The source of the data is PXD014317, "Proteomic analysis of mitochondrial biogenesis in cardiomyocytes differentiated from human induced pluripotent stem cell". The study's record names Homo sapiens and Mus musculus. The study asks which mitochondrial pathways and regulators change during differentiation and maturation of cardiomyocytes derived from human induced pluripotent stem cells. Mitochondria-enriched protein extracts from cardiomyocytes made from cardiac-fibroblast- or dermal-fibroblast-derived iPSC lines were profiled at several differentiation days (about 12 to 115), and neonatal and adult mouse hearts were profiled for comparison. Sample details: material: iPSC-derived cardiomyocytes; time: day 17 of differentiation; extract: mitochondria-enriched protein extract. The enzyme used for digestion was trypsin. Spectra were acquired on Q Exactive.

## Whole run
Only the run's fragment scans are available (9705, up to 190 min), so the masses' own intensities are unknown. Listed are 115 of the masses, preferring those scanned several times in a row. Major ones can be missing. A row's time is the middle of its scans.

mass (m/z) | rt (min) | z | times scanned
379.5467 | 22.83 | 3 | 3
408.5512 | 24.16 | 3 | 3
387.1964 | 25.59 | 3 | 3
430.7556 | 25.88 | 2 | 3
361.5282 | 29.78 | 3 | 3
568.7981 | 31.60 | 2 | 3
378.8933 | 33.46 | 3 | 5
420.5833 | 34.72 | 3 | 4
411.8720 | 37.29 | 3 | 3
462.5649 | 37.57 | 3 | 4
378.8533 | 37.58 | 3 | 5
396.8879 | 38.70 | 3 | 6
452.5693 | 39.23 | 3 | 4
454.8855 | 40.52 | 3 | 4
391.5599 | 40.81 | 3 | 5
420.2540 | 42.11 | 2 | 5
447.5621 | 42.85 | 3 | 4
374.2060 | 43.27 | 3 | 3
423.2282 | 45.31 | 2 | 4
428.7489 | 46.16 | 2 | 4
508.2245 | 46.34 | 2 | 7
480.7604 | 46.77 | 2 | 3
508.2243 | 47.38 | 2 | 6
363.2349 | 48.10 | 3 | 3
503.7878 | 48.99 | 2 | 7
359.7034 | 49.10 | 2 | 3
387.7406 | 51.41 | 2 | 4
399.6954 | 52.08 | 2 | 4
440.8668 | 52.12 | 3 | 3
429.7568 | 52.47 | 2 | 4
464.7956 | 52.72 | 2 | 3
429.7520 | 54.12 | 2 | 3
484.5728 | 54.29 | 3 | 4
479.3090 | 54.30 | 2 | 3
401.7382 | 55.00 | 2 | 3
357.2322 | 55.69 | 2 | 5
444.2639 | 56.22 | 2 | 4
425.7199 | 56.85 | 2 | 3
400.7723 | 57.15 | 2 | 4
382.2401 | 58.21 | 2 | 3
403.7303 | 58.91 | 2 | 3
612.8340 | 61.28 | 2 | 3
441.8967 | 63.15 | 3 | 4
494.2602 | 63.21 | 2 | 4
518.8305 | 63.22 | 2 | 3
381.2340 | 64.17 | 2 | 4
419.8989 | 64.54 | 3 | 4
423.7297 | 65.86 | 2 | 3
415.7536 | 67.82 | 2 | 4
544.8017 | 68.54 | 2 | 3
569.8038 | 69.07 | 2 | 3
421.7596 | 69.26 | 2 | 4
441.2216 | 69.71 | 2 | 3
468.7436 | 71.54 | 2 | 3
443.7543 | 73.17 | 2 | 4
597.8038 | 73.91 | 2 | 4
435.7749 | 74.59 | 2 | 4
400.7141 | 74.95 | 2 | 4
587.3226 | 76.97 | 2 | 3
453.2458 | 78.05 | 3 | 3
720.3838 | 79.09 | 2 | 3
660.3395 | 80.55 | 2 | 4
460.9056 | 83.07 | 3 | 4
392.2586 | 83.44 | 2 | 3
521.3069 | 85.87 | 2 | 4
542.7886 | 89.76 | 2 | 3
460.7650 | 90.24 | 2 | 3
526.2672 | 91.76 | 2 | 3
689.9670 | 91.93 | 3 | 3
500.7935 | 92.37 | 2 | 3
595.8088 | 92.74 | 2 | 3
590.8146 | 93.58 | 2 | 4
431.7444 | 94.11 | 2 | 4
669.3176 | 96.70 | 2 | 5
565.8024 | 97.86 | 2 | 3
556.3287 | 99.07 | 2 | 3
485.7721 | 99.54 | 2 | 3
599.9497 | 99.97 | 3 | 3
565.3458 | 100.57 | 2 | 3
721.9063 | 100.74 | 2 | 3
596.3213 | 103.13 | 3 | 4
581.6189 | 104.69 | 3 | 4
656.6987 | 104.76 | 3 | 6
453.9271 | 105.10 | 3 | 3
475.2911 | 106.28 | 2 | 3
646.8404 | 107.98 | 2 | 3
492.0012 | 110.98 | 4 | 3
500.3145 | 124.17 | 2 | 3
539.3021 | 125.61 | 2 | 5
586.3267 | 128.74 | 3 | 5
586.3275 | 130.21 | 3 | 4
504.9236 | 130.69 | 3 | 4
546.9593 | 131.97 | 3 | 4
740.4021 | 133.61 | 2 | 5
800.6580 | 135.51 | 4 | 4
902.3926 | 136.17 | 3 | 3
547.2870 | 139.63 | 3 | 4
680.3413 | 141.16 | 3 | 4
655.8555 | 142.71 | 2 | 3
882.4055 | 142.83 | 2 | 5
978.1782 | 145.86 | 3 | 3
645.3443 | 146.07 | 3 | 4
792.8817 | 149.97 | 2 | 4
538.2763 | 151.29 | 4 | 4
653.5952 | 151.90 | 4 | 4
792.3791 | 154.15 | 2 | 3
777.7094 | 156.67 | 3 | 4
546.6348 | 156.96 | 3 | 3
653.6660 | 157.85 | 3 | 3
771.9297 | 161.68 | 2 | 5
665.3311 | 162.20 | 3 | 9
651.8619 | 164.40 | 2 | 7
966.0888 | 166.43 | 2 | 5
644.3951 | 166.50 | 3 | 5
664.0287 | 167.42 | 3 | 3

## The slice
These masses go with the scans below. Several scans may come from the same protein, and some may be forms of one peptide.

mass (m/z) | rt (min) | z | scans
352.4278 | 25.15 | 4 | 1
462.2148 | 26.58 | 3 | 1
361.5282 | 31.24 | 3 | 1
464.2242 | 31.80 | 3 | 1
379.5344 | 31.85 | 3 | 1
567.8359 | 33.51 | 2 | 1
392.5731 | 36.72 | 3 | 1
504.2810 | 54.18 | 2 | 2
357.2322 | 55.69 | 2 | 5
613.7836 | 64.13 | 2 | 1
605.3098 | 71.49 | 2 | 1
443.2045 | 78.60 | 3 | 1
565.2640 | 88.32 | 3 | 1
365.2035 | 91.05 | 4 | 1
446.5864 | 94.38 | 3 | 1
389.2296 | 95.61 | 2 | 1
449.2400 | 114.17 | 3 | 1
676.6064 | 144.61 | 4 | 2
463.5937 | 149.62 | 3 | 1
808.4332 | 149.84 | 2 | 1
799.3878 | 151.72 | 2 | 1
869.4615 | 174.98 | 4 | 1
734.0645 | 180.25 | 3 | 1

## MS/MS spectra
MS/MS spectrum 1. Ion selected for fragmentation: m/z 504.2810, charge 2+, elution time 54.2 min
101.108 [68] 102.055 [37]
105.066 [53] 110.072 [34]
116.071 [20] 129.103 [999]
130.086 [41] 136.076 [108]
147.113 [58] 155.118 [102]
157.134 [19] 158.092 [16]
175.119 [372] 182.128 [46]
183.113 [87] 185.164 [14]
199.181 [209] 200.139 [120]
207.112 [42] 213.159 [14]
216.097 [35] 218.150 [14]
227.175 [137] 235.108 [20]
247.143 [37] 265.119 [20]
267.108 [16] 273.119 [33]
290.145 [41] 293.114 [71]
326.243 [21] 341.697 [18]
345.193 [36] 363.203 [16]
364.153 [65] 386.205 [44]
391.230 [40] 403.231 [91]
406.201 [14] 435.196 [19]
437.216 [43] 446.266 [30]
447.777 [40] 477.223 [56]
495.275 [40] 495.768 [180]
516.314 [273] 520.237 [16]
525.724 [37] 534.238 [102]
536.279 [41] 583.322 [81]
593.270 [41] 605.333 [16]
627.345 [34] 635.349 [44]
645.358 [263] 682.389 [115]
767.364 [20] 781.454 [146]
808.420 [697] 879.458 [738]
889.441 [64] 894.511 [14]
Proposed peptides:
1. KAYIEIN[+0.9840]R (95%)
From: Zinc finger protein 638 (ZNF638, Q14966)
Labelled peaks:
101.108: a(1)
102.055: Imm-E
136.076: Imm-Y
158.092: y(1)-NH3
175.119: y(1)
182.128: b(2)-H2O
183.113: b(2)-NH3
200.139: b(2)
207.112: int AY-CO
235.108: int AY
273.119: y(2)-NH3
290.145: y(2)
345.193: b(3)-H2O
363.203: b(3)
386.205: y(3)-NH3
403.231: y(3)
406.201: int YIE
495.275: prec-H2O 2+
495.768: prec-NH3 2+
605.333: b(5)
627.345: y(5)-H2O
645.358: y(5)
808.420: y(6)
879.458: y(7)

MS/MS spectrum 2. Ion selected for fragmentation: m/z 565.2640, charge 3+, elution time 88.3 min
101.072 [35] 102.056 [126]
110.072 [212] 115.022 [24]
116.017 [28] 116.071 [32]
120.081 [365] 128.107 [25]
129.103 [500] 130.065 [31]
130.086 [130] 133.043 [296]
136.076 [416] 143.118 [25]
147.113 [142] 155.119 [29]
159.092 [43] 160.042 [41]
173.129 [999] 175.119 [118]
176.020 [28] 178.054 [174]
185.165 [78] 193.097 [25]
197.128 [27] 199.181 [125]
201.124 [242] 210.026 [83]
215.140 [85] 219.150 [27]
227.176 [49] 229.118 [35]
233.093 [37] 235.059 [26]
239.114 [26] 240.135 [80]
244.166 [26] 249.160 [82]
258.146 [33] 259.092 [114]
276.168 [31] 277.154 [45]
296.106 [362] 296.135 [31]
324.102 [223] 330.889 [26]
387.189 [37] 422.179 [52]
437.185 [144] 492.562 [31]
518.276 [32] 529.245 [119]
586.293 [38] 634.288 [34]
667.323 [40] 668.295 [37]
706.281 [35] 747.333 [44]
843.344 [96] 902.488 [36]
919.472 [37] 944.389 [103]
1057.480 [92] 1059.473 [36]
Proposed peptides:
1. SLC[+57.0215]YIITHGDEKEE (90%)
From: Myosin regulatory light chain 2, atrial isoform (MYL7, Q01449)
Labelled peaks:
102.056: Imm-E
110.072: Imm-H
133.043: Imm-C(cam)
136.076: Imm-Y
173.129: a(2)
201.124: b(2)
259.092: y(2)-H2O
296.135: int THG
387.189: y(3)-H2O
422.179: y(7) 2+
437.185: int LC[+57.0215]Y
529.245: y(9) 2+
667.323: y(11) 2+
706.281: y(6)
747.333: y(12) 2+
843.344: y(7)
944.389: y(8)
1057.480: y(9)

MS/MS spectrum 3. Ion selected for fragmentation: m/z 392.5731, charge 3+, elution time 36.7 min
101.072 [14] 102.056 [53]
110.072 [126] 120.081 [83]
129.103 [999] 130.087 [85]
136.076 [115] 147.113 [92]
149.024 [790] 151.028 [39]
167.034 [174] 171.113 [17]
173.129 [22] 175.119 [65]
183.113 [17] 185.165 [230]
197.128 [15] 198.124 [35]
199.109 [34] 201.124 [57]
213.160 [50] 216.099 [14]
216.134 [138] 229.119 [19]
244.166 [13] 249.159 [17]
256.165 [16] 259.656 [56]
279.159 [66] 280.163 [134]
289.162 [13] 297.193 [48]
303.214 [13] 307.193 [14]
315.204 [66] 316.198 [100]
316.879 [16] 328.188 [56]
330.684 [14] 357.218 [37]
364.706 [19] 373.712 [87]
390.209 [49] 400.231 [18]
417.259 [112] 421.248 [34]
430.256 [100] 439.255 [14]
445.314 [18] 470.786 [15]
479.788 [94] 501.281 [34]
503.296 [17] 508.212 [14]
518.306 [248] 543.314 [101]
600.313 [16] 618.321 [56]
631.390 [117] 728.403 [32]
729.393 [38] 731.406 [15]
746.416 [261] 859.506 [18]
Proposed peptides:
1. KSVIDSLKQR selected as M+2 (45%)
2. KVSIDSLKQR selected as M+2 (15%)
3. something unlisted (40%)
Labelled peaks for the leading candidate:
101.072: Imm-Q
175.119: y(1)
198.124: b(2)-H2O
199.109: b(2)-NH3
216.134: b(2)
297.193: b(3)-H2O
307.193: y(5)-H2O 2+
315.204: b(3)
316.198: y(5) 2+
328.188: int VID
364.706: y(6)-H2O 2+
373.712: y(6) 2+
421.248: y(7)-H2O 2+
430.256: y(7) 2+
470.786: y(8)-H2O 2+
479.788: y(8) 2+
543.314: b(5)
631.390: y(5)
728.403: y(6)-H2O
729.393: y(6)-NH3
746.416: y(6)
859.506: y(7)

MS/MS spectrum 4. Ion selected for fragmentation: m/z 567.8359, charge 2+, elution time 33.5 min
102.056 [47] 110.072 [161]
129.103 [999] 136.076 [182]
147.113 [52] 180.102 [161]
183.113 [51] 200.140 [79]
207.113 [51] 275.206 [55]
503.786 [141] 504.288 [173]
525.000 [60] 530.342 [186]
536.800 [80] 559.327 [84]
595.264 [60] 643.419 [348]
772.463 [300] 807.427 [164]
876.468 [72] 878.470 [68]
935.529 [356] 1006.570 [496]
Against scan 1, the neutral mass is about 127.11 Da heavier. Recurring here: scan 1's b(2). Shifted by that mass: scan 1's y(3) to 530.342 (y(4) here), y(5) to 772.463 (y(6) here), y(6) to 935.529 (y(7) here), y(7) to 1006.570 (y(8) here).
Proposed peptides:
1. KAYIEINRK (99%)
From: Zinc finger protein 638 (ZNF638, Q14966)
Labelled peaks:
102.056: Imm-E
129.103: y(1)-H2O
136.076: Imm-Y
147.113: y(1)
183.113: b(2)-NH3
200.140: b(2)
503.786: y(8) 2+
504.288: y(8) 2+ isotope
530.342: y(4)
559.327: prec-NH3 2+
772.463: y(6)
935.529: y(7)
1006.570: y(8)

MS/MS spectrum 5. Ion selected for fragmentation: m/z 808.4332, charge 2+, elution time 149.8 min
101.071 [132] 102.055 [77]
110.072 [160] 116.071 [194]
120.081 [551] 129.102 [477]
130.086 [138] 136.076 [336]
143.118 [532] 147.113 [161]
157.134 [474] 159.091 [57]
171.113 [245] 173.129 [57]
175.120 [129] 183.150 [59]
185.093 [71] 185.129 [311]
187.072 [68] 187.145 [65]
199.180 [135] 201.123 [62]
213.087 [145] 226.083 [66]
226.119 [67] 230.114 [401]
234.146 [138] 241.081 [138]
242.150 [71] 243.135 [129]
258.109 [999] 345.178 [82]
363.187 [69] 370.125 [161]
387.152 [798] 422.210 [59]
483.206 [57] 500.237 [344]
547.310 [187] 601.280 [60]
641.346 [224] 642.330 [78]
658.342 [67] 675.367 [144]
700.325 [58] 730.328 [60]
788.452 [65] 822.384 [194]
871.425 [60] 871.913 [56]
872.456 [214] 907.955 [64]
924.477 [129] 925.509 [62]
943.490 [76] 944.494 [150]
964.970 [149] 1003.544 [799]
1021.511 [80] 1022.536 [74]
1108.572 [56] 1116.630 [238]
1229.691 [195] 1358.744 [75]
Proposed peptides: unidentified

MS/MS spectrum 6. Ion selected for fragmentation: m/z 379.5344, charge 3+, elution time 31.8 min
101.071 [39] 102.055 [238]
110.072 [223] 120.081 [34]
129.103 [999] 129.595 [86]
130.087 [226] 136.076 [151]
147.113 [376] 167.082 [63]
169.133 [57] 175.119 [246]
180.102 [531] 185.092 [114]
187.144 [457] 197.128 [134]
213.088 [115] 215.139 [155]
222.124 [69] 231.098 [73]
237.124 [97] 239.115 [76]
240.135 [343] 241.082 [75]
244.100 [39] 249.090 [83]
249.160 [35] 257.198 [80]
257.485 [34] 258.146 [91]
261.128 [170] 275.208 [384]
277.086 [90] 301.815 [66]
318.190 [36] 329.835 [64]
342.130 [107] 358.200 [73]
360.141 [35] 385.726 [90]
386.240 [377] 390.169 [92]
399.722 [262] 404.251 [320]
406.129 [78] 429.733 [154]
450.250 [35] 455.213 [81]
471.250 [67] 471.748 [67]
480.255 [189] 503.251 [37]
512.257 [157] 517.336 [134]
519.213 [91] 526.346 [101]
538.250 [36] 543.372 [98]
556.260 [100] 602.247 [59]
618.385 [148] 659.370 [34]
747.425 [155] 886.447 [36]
Proposed peptides:
1. M[+15.9949]ELETIKEK (95%)
From: Nuclear distribution protein nudE homolog 1 (NDE1, Q9NXR1)
Labelled peaks:
102.055: Imm-E
129.103: y(1)-H2O
130.087: y(1)-NH3
147.113: y(1)
213.088: b(2)-CH4SO
249.090: a(2)
258.146: y(2)-H2O
277.086: b(2)
358.200: prec-CH4SO 3+
386.240: y(3)-H2O
390.169: b(3)
404.251: y(3)
455.213: b(4)-CH4SO
517.336: y(4)
519.213: b(4)
556.260: b(5)-CH4SO
602.247: b(5)-H2O
618.385: y(5)
747.425: y(6)

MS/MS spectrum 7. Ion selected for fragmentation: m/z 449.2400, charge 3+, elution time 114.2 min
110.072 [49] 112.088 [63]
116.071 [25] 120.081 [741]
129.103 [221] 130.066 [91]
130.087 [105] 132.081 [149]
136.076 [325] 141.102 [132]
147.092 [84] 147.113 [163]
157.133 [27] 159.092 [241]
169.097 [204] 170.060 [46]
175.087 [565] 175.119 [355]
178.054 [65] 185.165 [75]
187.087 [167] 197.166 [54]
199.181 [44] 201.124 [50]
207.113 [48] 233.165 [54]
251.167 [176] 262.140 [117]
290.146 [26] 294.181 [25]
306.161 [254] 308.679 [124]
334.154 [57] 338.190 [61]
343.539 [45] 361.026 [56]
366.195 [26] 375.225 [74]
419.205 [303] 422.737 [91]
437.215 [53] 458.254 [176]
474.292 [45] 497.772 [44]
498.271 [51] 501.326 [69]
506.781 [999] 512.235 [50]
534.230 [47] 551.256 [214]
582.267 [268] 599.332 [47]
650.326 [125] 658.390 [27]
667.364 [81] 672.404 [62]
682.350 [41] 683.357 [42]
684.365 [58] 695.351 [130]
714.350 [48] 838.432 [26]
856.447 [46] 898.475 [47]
Proposed peptides:
1. FWPAIDDGLRR (99%)
From: 5'-3' exonuclease PLD3 (PLD3, Q8IV08)
Labelled peaks:
112.088: Imm-R-NH3
120.081: Imm-F
141.102: int PA-CO
159.092: Imm-W
169.097: int PA
175.119: y(1)
251.167: y(4) 2+
306.161: a(2)
308.679: y(5) 2+
334.154: b(2)
338.190: y(9) 3+
366.195: y(6) 2+
422.737: y(7) 2+
458.254: y(8) 2+
497.772: y(9)-H2O 2+
498.271: y(9)-NH3 2+
501.326: y(4)
506.781: y(9) 2+
512.235: int PAIDD
599.332: y(5)-NH3
714.350: y(6)-NH3
898.475: y(8)-NH3

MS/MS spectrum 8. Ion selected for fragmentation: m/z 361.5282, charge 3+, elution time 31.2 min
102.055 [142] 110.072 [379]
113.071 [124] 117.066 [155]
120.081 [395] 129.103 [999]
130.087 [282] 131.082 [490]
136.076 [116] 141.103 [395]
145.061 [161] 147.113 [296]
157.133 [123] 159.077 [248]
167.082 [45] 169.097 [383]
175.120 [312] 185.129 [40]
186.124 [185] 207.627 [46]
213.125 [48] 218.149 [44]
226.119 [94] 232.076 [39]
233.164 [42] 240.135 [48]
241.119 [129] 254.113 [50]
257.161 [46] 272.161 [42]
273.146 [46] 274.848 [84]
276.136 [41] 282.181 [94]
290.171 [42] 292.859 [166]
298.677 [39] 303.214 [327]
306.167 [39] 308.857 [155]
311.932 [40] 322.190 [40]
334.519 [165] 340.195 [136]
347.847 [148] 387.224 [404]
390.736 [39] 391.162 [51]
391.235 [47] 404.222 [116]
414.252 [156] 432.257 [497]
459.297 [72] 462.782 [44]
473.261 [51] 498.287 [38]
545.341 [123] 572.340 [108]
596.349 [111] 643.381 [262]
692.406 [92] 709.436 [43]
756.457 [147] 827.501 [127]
Proposed peptides:
1. M[+15.9949]KDFLEKR (99%)
From: Cilia- and flagella-associated protein 161 (CFAP161, Q6P656)
Labelled peaks:
102.055: Imm-E
120.081: Imm-F
175.120: y(1)
207.627: y(3)-H2O 2+
276.136: b(2)
303.214: y(2)
340.195: prec-CH4SO 3+
391.162: b(3)
404.222: y(6) 2+
414.252: y(3)-H2O
432.257: y(3)
545.341: y(4)
692.406: y(5)

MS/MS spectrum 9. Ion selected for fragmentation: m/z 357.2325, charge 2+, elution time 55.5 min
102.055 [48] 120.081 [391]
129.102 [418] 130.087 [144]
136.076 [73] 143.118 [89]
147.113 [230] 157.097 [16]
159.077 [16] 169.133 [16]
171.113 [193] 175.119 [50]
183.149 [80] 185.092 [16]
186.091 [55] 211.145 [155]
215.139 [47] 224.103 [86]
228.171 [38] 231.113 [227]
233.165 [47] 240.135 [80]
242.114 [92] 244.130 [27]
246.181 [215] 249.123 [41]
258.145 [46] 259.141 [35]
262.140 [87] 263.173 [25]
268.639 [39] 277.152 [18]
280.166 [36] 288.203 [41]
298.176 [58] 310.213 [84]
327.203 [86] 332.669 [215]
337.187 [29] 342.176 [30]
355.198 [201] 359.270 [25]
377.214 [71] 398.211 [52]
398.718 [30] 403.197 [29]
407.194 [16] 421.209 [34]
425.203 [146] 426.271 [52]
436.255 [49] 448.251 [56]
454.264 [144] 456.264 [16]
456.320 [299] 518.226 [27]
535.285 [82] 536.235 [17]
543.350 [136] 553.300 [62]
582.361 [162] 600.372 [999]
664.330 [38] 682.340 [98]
Proposed peptides: no reliable match

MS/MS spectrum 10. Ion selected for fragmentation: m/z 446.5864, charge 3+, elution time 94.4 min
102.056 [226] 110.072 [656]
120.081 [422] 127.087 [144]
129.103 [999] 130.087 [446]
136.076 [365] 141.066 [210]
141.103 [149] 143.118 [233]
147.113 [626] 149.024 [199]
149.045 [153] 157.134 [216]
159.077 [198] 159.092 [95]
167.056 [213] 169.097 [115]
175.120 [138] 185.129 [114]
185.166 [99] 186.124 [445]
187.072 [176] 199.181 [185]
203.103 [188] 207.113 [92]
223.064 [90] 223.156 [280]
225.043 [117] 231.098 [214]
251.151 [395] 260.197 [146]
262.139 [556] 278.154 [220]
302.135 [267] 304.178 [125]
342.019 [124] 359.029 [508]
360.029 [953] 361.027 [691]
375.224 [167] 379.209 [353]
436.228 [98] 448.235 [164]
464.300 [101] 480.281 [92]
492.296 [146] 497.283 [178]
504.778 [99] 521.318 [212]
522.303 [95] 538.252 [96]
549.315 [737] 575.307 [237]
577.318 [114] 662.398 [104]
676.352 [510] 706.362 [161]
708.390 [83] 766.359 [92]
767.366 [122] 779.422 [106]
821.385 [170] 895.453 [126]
Proposed peptides:
1. HLAGLGLTEAIDK (99%)
From: Serpin H1 (SERPINH1, P50454)
Labelled peaks:
102.056: Imm-E
110.072: Imm-H
129.103: y(1)-H2O
130.087: y(1)-NH3
147.113: y(1)
223.156: a(2)
251.151: b(2)
262.139: y(2)
302.135: int TEA
304.178: b(3)-H2O
375.224: y(3)
379.209: b(4)
464.300: a(5)
492.296: b(5)
521.318: a(6)
549.315: b(6)
575.307: y(5)
662.398: b(7)
676.352: y(6)

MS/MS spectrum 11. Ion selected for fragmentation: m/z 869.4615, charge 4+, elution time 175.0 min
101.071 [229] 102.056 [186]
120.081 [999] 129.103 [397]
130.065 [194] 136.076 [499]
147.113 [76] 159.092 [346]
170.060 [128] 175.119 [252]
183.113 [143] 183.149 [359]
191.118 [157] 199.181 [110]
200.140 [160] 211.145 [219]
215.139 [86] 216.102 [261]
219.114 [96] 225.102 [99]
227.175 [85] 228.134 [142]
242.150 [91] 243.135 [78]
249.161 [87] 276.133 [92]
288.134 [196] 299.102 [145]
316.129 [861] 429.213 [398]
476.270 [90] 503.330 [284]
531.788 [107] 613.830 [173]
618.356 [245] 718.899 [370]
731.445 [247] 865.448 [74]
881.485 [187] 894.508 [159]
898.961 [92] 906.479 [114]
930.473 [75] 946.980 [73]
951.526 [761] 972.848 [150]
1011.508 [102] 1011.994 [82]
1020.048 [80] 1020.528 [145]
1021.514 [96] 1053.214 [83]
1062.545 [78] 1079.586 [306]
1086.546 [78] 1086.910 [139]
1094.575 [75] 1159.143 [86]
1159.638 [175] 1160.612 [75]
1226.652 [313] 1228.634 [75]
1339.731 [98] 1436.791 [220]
Proposed peptides:
1. WELLQQM[+15.9949]NVGTRPINLEPIFQGYIDSLKR (99%)
From: Keratin, type II cytoskeletal 2 epidermal (KRT2, P35908) (or a close relative), a common contaminant
Labelled peaks:
101.071: Imm-Q
102.056: Imm-E
120.081: Imm-F
136.076: Imm-Y
159.092: Imm-W
175.119: y(1)
183.149: int PI-CO
199.181: int LL-CO
200.140: y(3)-NH3 2+
211.145: int PI
215.139: int EL-CO
227.175: int LL
228.134: int IN
242.150: int LQ
243.135: int EL
276.133: int FQ
288.134: a(2)
316.129: b(2)
429.213: b(3)
476.270: y(8) 2+
503.330: y(4)
531.788: y(9)-NH3 2+
613.830: y(10) 2+
618.356: y(5)
718.899: y(12) 2+
731.445: y(6)
894.508: y(7)
898.961: b(15) 2+
946.980: b(16)-NH3 2+
951.526: y(8)
1011.508: b(17)-NH3 2+
1079.586: y(9)
1159.143: y(20) 2+
1159.638: y(20) 2+ isotope
1226.652: y(10)
1339.731: y(11)
1436.791: y(12)

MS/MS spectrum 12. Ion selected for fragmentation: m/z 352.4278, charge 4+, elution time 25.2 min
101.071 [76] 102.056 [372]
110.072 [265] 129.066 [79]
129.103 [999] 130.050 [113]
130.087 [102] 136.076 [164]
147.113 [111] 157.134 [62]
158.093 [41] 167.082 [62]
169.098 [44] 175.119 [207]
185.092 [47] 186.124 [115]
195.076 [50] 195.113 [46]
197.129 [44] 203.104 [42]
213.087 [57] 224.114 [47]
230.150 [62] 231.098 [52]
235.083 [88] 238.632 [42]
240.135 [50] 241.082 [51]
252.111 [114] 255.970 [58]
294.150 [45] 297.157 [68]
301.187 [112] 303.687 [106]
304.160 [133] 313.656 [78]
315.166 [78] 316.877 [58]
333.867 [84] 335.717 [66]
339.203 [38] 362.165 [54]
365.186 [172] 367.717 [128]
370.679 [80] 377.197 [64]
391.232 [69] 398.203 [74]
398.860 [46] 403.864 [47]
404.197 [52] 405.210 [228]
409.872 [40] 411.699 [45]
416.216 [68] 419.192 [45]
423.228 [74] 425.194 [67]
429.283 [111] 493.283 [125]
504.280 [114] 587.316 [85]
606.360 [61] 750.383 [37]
Proposed peptides:
1. VNHNKYM[+15.9949]VTER (99%)
From: 5'-3' exonuclease PLD3 (PLD3, Q8IV08)
Labelled peaks:
102.056: Imm-E
110.072: Imm-H
136.076: Imm-Y
158.093: y(1)-NH3
175.119: y(1)
186.124: a(2)
297.157: b(5) 2+
304.160: y(2)
405.210: y(3)
504.280: y(4)
587.316: y(5)-CH4SO
750.383: y(6)-CH4SO

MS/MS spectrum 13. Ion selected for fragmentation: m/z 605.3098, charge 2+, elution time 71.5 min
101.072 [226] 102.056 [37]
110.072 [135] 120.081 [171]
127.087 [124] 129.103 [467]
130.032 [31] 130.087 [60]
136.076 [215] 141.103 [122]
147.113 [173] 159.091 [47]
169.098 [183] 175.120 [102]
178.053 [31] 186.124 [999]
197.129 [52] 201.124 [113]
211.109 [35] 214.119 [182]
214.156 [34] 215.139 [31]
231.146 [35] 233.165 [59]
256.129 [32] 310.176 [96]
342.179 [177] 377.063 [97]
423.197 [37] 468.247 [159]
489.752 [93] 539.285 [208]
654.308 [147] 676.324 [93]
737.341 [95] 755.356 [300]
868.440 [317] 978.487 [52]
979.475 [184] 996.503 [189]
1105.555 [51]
Proposed peptides:
1. NVQLTDAGTYK (99%)
From: V-set domain-containing T-cell activation inhibitor 1 (VTCN1, Q7Z7D3)
Labelled peaks:
101.072: Imm-Q
129.103: y(1)-H2O
130.087: y(1)-NH3
136.076: Imm-Y
147.113: y(1)
186.124: a(2)
197.129: int LT-H2O
214.119: b(2)
215.139: int LT
310.176: y(2)
342.179: b(3)
468.247: y(4)
489.752: y(9)-H2O 2+
539.285: y(5)
654.308: y(6)
737.341: y(7)-H2O
755.356: y(7)
868.440: y(8)
978.487: y(9)-H2O
979.475: y(9)-NH3
996.503: y(9)

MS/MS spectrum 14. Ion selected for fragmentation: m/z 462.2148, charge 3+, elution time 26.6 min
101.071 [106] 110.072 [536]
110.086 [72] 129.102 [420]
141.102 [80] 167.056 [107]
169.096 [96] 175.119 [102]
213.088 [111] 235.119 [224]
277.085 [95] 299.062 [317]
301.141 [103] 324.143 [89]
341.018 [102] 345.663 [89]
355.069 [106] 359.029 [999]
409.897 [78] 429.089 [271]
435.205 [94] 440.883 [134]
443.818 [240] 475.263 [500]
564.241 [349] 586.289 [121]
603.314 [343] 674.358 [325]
Proposed peptides:
1. HPEAEM[+15.9949]AQNSVR (99%)
From: Junction plakoglobin (JUP, P14923)
Labelled peaks:
101.071: Imm-Q
110.072: Imm-H
175.119: y(1)
235.119: b(2)
277.085: int EM[+15.9949]
440.883: prec-CH4SO 3+
475.263: y(4)
564.241: b(5)
586.289: y(5)-NH3
674.358: y(6)

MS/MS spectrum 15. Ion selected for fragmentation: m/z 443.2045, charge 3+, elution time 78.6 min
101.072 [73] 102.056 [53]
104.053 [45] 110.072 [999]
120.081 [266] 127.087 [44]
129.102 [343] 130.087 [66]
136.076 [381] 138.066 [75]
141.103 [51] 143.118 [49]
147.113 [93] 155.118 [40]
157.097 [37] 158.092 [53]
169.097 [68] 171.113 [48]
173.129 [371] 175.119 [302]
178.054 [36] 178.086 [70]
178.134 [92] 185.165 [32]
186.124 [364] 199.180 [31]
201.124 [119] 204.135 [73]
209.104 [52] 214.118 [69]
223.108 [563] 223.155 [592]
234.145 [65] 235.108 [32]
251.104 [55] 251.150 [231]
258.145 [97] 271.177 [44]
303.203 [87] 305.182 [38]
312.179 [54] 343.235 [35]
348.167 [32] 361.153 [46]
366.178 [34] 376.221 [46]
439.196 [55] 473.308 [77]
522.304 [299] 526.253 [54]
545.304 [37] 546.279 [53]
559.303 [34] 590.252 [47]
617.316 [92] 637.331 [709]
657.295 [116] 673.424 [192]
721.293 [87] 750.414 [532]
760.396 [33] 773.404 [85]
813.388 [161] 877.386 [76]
Proposed peptides:
1. SYTVGVMM[+15.9949]MHR (65%)
2. SYTVGVMMM[+15.9949]HR (35%)
From: Serpin H1 (SERPINH1, P50454)
Labelled peaks for the leading candidate:
104.053: Imm-M
110.072: Imm-H
136.076: Imm-Y
158.092: y(1)-NH3
175.119: y(1)
223.108: a(2)
251.104: b(2)
258.145: int TVG
312.179: y(2)
361.153: y(5) 2+
439.196: y(7) 2+
526.253: y(4)-CH4SO
590.252: y(4)
657.295: y(5)-CH4SO
721.293: y(5)
813.388: y(7)-CH4SO
877.386: y(7)

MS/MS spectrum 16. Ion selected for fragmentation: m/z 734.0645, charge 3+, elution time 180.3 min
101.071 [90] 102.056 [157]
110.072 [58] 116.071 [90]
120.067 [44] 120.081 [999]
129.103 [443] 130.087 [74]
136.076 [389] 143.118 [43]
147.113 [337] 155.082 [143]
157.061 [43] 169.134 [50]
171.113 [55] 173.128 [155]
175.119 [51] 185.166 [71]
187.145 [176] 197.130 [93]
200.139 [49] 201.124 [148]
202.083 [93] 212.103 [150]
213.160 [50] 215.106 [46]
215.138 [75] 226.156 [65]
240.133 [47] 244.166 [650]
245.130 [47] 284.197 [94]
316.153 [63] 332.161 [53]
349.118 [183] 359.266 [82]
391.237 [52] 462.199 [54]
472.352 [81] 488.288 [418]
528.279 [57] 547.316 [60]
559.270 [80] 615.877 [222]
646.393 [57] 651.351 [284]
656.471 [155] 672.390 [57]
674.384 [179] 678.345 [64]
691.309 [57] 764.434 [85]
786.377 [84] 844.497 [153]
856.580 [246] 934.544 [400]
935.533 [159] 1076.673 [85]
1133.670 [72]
Proposed peptides:
1. SNM[+15.9949]IQTIFTTIGLLYPFPK (99%)
From: Tenascin (TNC, P24821)
Labelled peaks:
101.071: Imm-Q
120.081: Imm-F
129.103: y(1)-H2O
130.087: y(1)-NH3
136.076: Imm-Y
143.118: int IG-CO
147.113: y(1)
171.113: int IG
187.145: int TI-CO
197.130: int TI-H2O
202.083: b(2)
215.138: int TI
226.156: y(2)-H2O
244.166: y(2)
245.130: int PF
284.197: int IGL
349.118: b(3)
391.237: y(3)
462.199: b(4)
488.288: y(4)
651.351: y(5)
691.309: b(6)
764.434: y(6)
786.377: b(7)-H2O
934.544: y(8)

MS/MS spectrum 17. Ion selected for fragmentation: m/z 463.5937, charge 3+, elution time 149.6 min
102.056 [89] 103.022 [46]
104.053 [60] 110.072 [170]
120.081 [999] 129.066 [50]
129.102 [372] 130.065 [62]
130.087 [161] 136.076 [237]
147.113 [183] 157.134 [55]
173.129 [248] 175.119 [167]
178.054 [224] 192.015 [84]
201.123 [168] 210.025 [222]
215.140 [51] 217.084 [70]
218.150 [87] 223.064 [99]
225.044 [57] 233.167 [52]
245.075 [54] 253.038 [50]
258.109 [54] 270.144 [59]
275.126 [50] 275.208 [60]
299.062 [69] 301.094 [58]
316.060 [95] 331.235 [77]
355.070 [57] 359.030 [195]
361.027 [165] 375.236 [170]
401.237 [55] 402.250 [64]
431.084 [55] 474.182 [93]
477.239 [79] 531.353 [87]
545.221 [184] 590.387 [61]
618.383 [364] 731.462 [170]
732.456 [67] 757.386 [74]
Proposed peptides:
1. TDEQALLSSILAK (99%)
From: Ragulator complex protein LAMTOR1 (LAMTOR1, Q6IAA8)
Labelled peaks:
102.056: Imm-E
129.102: y(1)-H2O
130.087: y(1)-NH3
147.113: y(1)
201.123: y(2)-NH3
217.084: b(2)
218.150: y(2)
331.235: y(3)
401.237: int LLSS
474.182: b(4)
531.353: y(5)
545.221: b(5)
618.383: y(6)
731.462: y(7)

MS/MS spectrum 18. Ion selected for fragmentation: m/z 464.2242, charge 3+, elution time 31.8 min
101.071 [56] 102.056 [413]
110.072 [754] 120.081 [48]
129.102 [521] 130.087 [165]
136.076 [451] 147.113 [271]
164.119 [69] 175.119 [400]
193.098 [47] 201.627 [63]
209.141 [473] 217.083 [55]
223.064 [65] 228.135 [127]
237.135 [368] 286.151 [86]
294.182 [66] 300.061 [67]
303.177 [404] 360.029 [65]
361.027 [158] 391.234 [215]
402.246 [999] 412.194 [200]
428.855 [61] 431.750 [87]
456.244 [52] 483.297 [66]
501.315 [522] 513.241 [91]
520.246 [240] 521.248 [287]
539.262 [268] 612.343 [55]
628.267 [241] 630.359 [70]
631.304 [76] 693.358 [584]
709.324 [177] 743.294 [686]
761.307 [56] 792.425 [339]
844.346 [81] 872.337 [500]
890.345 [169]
Proposed peptides:
1. EGSRTDDEVVQR (99%)
From: Endoplasmin (HSP90B1, P14625)
Labelled peaks:
101.071: Imm-Q
102.056: a(1)
175.119: y(1)
201.627: y(3) 2+
217.083: int TD
228.135: int VQ
286.151: y(2)-NH3
303.177: y(2)
402.246: y(3)
412.194: b(4)-H2O
456.244: int EVVQ
501.315: y(4)
513.241: b(5)-H2O
612.343: y(5)-H2O
628.267: b(6)-H2O
630.359: y(5)
631.304: y(11) 2+
743.294: b(7)-H2O
761.307: b(7)
872.337: b(8)-H2O
890.345: b(8)

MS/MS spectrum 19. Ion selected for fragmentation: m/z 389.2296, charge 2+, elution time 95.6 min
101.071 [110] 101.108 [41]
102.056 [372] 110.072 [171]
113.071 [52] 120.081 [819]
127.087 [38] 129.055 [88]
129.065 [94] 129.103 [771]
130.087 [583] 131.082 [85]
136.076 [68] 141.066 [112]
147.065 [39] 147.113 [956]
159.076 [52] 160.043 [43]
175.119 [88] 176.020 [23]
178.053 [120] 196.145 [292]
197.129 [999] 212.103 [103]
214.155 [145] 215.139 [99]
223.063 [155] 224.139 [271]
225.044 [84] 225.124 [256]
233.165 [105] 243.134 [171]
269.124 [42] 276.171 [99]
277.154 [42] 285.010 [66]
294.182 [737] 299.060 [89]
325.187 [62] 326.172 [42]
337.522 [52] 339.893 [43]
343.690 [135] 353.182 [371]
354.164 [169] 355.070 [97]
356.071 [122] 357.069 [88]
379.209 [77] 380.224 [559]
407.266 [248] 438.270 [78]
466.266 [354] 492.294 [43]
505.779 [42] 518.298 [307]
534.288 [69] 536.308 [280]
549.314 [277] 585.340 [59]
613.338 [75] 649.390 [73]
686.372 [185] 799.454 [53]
Proposed peptides: no peptide assigned

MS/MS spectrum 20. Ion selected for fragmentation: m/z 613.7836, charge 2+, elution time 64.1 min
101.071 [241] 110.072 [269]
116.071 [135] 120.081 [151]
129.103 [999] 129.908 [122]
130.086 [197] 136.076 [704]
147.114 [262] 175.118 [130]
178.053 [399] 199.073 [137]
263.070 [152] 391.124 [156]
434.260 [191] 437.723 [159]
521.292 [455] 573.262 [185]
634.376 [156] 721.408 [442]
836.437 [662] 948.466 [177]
Proposed peptides:
1. M[+15.9949]DQDSLSSSLK (99%)
From: Squalene synthase (FDFT1, P37268)
Labelled peaks:
101.071: Imm-Q
129.103: y(1)-H2O
130.086: y(1)-NH3
147.114: y(1)
199.073: b(2)-CH4SO
263.070: b(2)
391.124: b(3)
434.260: y(4)
521.292: y(5)
634.376: y(6)
721.408: y(7)
836.437: y(8)

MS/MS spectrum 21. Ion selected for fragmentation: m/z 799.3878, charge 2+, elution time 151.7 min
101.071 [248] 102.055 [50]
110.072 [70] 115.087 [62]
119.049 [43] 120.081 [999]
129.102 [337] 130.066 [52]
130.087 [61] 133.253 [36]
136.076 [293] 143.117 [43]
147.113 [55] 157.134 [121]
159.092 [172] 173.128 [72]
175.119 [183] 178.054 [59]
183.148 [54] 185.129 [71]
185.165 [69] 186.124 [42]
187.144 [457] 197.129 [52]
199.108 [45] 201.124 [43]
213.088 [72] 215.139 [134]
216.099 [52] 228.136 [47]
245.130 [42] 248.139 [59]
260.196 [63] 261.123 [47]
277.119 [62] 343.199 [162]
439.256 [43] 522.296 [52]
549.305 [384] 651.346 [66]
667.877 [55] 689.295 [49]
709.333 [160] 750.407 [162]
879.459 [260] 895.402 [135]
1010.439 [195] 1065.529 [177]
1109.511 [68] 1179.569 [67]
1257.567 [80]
Proposed peptides:
1. AAFENWEVEVTFR (99%)
From: Protein ERGIC-53 (LMAN1, P49257)
Labelled peaks:
102.055: Imm-E
115.087: a(2)
120.081: Imm-F
159.092: Imm-W
175.119: y(1)
522.296: y(4)
651.346: y(5)
750.407: y(6)
879.459: y(7)
1065.529: y(8)
1179.569: y(9)

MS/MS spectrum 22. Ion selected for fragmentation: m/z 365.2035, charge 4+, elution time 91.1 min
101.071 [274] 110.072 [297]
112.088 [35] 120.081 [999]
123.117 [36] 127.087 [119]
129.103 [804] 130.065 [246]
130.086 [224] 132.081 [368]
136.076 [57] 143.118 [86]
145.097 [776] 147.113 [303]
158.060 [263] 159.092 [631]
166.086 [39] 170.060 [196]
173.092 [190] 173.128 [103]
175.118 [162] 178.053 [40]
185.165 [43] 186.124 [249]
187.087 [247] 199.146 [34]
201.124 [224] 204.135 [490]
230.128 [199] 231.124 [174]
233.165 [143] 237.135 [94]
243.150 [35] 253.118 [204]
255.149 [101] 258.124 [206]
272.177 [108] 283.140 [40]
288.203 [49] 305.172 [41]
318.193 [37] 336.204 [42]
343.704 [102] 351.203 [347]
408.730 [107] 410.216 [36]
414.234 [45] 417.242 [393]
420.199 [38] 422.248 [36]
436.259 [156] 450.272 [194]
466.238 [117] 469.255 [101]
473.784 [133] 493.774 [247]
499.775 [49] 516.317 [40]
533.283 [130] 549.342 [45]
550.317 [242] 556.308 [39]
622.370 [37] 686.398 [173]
Proposed peptides:
1. TAWLDGKHVVFGK (99%)
From: Peptidyl-prolyl cis-trans isomerase B (PPIB, P23284)
Labelled peaks:
110.072: Imm-H
120.081: Imm-F
129.103: y(1)-H2O
130.086: y(1)-NH3
145.097: a(2)
147.113: y(1)
159.092: Imm-W
173.092: b(2)
186.124: y(2)-H2O
199.146: int VV
204.135: y(2)
230.128: int AW-CO
237.135: int HV
258.124: int AW
336.204: int HVV
343.704: y(6) 2+
351.203: y(3)
414.234: int LDGK
436.259: y(8) 2+
450.272: y(4)
493.774: y(9) 2+
549.342: y(5)
550.317: y(10) 2+
686.398: y(6)

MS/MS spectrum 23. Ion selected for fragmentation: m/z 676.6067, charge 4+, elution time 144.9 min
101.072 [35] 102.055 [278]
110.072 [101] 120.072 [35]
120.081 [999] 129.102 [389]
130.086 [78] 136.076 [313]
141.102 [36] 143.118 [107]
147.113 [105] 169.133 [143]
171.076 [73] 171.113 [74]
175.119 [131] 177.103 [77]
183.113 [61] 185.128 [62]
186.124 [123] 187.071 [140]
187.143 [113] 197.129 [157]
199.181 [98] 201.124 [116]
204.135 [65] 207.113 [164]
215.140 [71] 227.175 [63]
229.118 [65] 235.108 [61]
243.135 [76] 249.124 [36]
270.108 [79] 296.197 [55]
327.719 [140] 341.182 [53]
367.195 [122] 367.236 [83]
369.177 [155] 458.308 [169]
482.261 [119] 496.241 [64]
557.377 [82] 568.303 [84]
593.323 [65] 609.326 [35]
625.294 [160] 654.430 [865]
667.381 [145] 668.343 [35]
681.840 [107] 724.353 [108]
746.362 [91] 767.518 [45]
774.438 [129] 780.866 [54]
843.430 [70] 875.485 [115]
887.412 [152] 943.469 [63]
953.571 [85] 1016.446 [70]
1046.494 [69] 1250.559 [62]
Proposed peptides:
1. KTFSHELSDFGLESTAGEIPVVAIR (90%)
From: Protein disulfide-isomerase A3 (PDIA3, P30101)
Labelled peaks:
102.055: Imm-E
110.072: Imm-H
120.081: Imm-F
175.119: y(1)
296.197: int PVV
327.719: y(6) 2+
367.236: int PVVA
458.308: y(4)
557.377: y(5)
625.294: b(11) 2+
654.430: y(6)
681.840: b(12) 2+
746.362: b(13) 2+
767.518: y(7)
780.866: b(14)-H2O 2+
843.430: b(7)
953.571: y(9)

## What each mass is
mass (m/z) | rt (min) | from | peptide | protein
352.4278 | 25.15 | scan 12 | VNHNKYM[+15.9949]VTER | PLD3
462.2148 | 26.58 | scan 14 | HPEAEM[+15.9949]AQNSVR | JUP
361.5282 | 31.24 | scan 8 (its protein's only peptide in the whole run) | M[+15.9949]KDFLEKR | CFAP161 (rests on one peptide)
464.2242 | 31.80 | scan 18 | EGSRTDDEVVQR | HSP90B1
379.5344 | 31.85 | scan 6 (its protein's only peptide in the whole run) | M[+15.9949]ELETIKEK | NDE1 (rests on one peptide)
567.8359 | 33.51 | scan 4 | KAYIEINRK | ZNF638
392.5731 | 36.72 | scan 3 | KSVIDSLKQR selected as M+2 (only a guess) | -
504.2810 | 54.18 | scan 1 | KAYIEIN[+0.9840]R | ZNF638
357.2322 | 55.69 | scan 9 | no label | -
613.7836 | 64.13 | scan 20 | M[+15.9949]DQDSLSSSLK | FDFT1
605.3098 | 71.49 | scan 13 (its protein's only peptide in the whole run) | NVQLTDAGTYK | VTCN1 (rests on one peptide)
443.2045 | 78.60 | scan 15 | SYTVGVMM[+15.9949]MHR (site uncertain) | SERPINH1
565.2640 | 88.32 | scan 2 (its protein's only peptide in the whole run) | SLC[+57.0215]YIITHGDEKEE | MYL7 (rests on one peptide)
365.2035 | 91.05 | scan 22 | TAWLDGKHVVFGK | PPIB
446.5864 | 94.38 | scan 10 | HLAGLGLTEAIDK | SERPINH1
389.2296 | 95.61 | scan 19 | no label | -
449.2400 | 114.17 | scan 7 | FWPAIDDGLRR | PLD3
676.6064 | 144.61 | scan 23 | KTFSHELSDFGLESTAGEIPVVAIR | PDIA3
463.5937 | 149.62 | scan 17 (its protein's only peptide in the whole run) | TDEQALLSSILAK | LAMTOR1 (rests on one peptide)
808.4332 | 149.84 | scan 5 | no label | -
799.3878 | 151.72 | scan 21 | AAFENWEVEVTFR | LMAN1
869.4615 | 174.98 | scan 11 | WELLQQM[+15.9949]NVGTRPINLEPIFQGYIDSLKR | KRT2 (or a close relative), a contaminant
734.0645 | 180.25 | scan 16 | SNM[+15.9949]IQTIFTTIGLLYPFPK | TNC

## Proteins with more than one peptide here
- Scans 1 and 4: 2 peptides of Zinc finger protein 638 (ZNF638, Q14966). These scans cover residues 943-951 of its 1978 residues.
- Scans 7 and 12: 2 peptides of 5'-3' exonuclease PLD3 (PLD3, Q8IV08). These scans cover residues 341-351 and 414-424 of its 490 residues.
- Scans 10 and 15: 2 peptides of Serpin H1 (SERPINH1, P50454). These scans cover residues 229-239 and 320-332 of its 418 residues.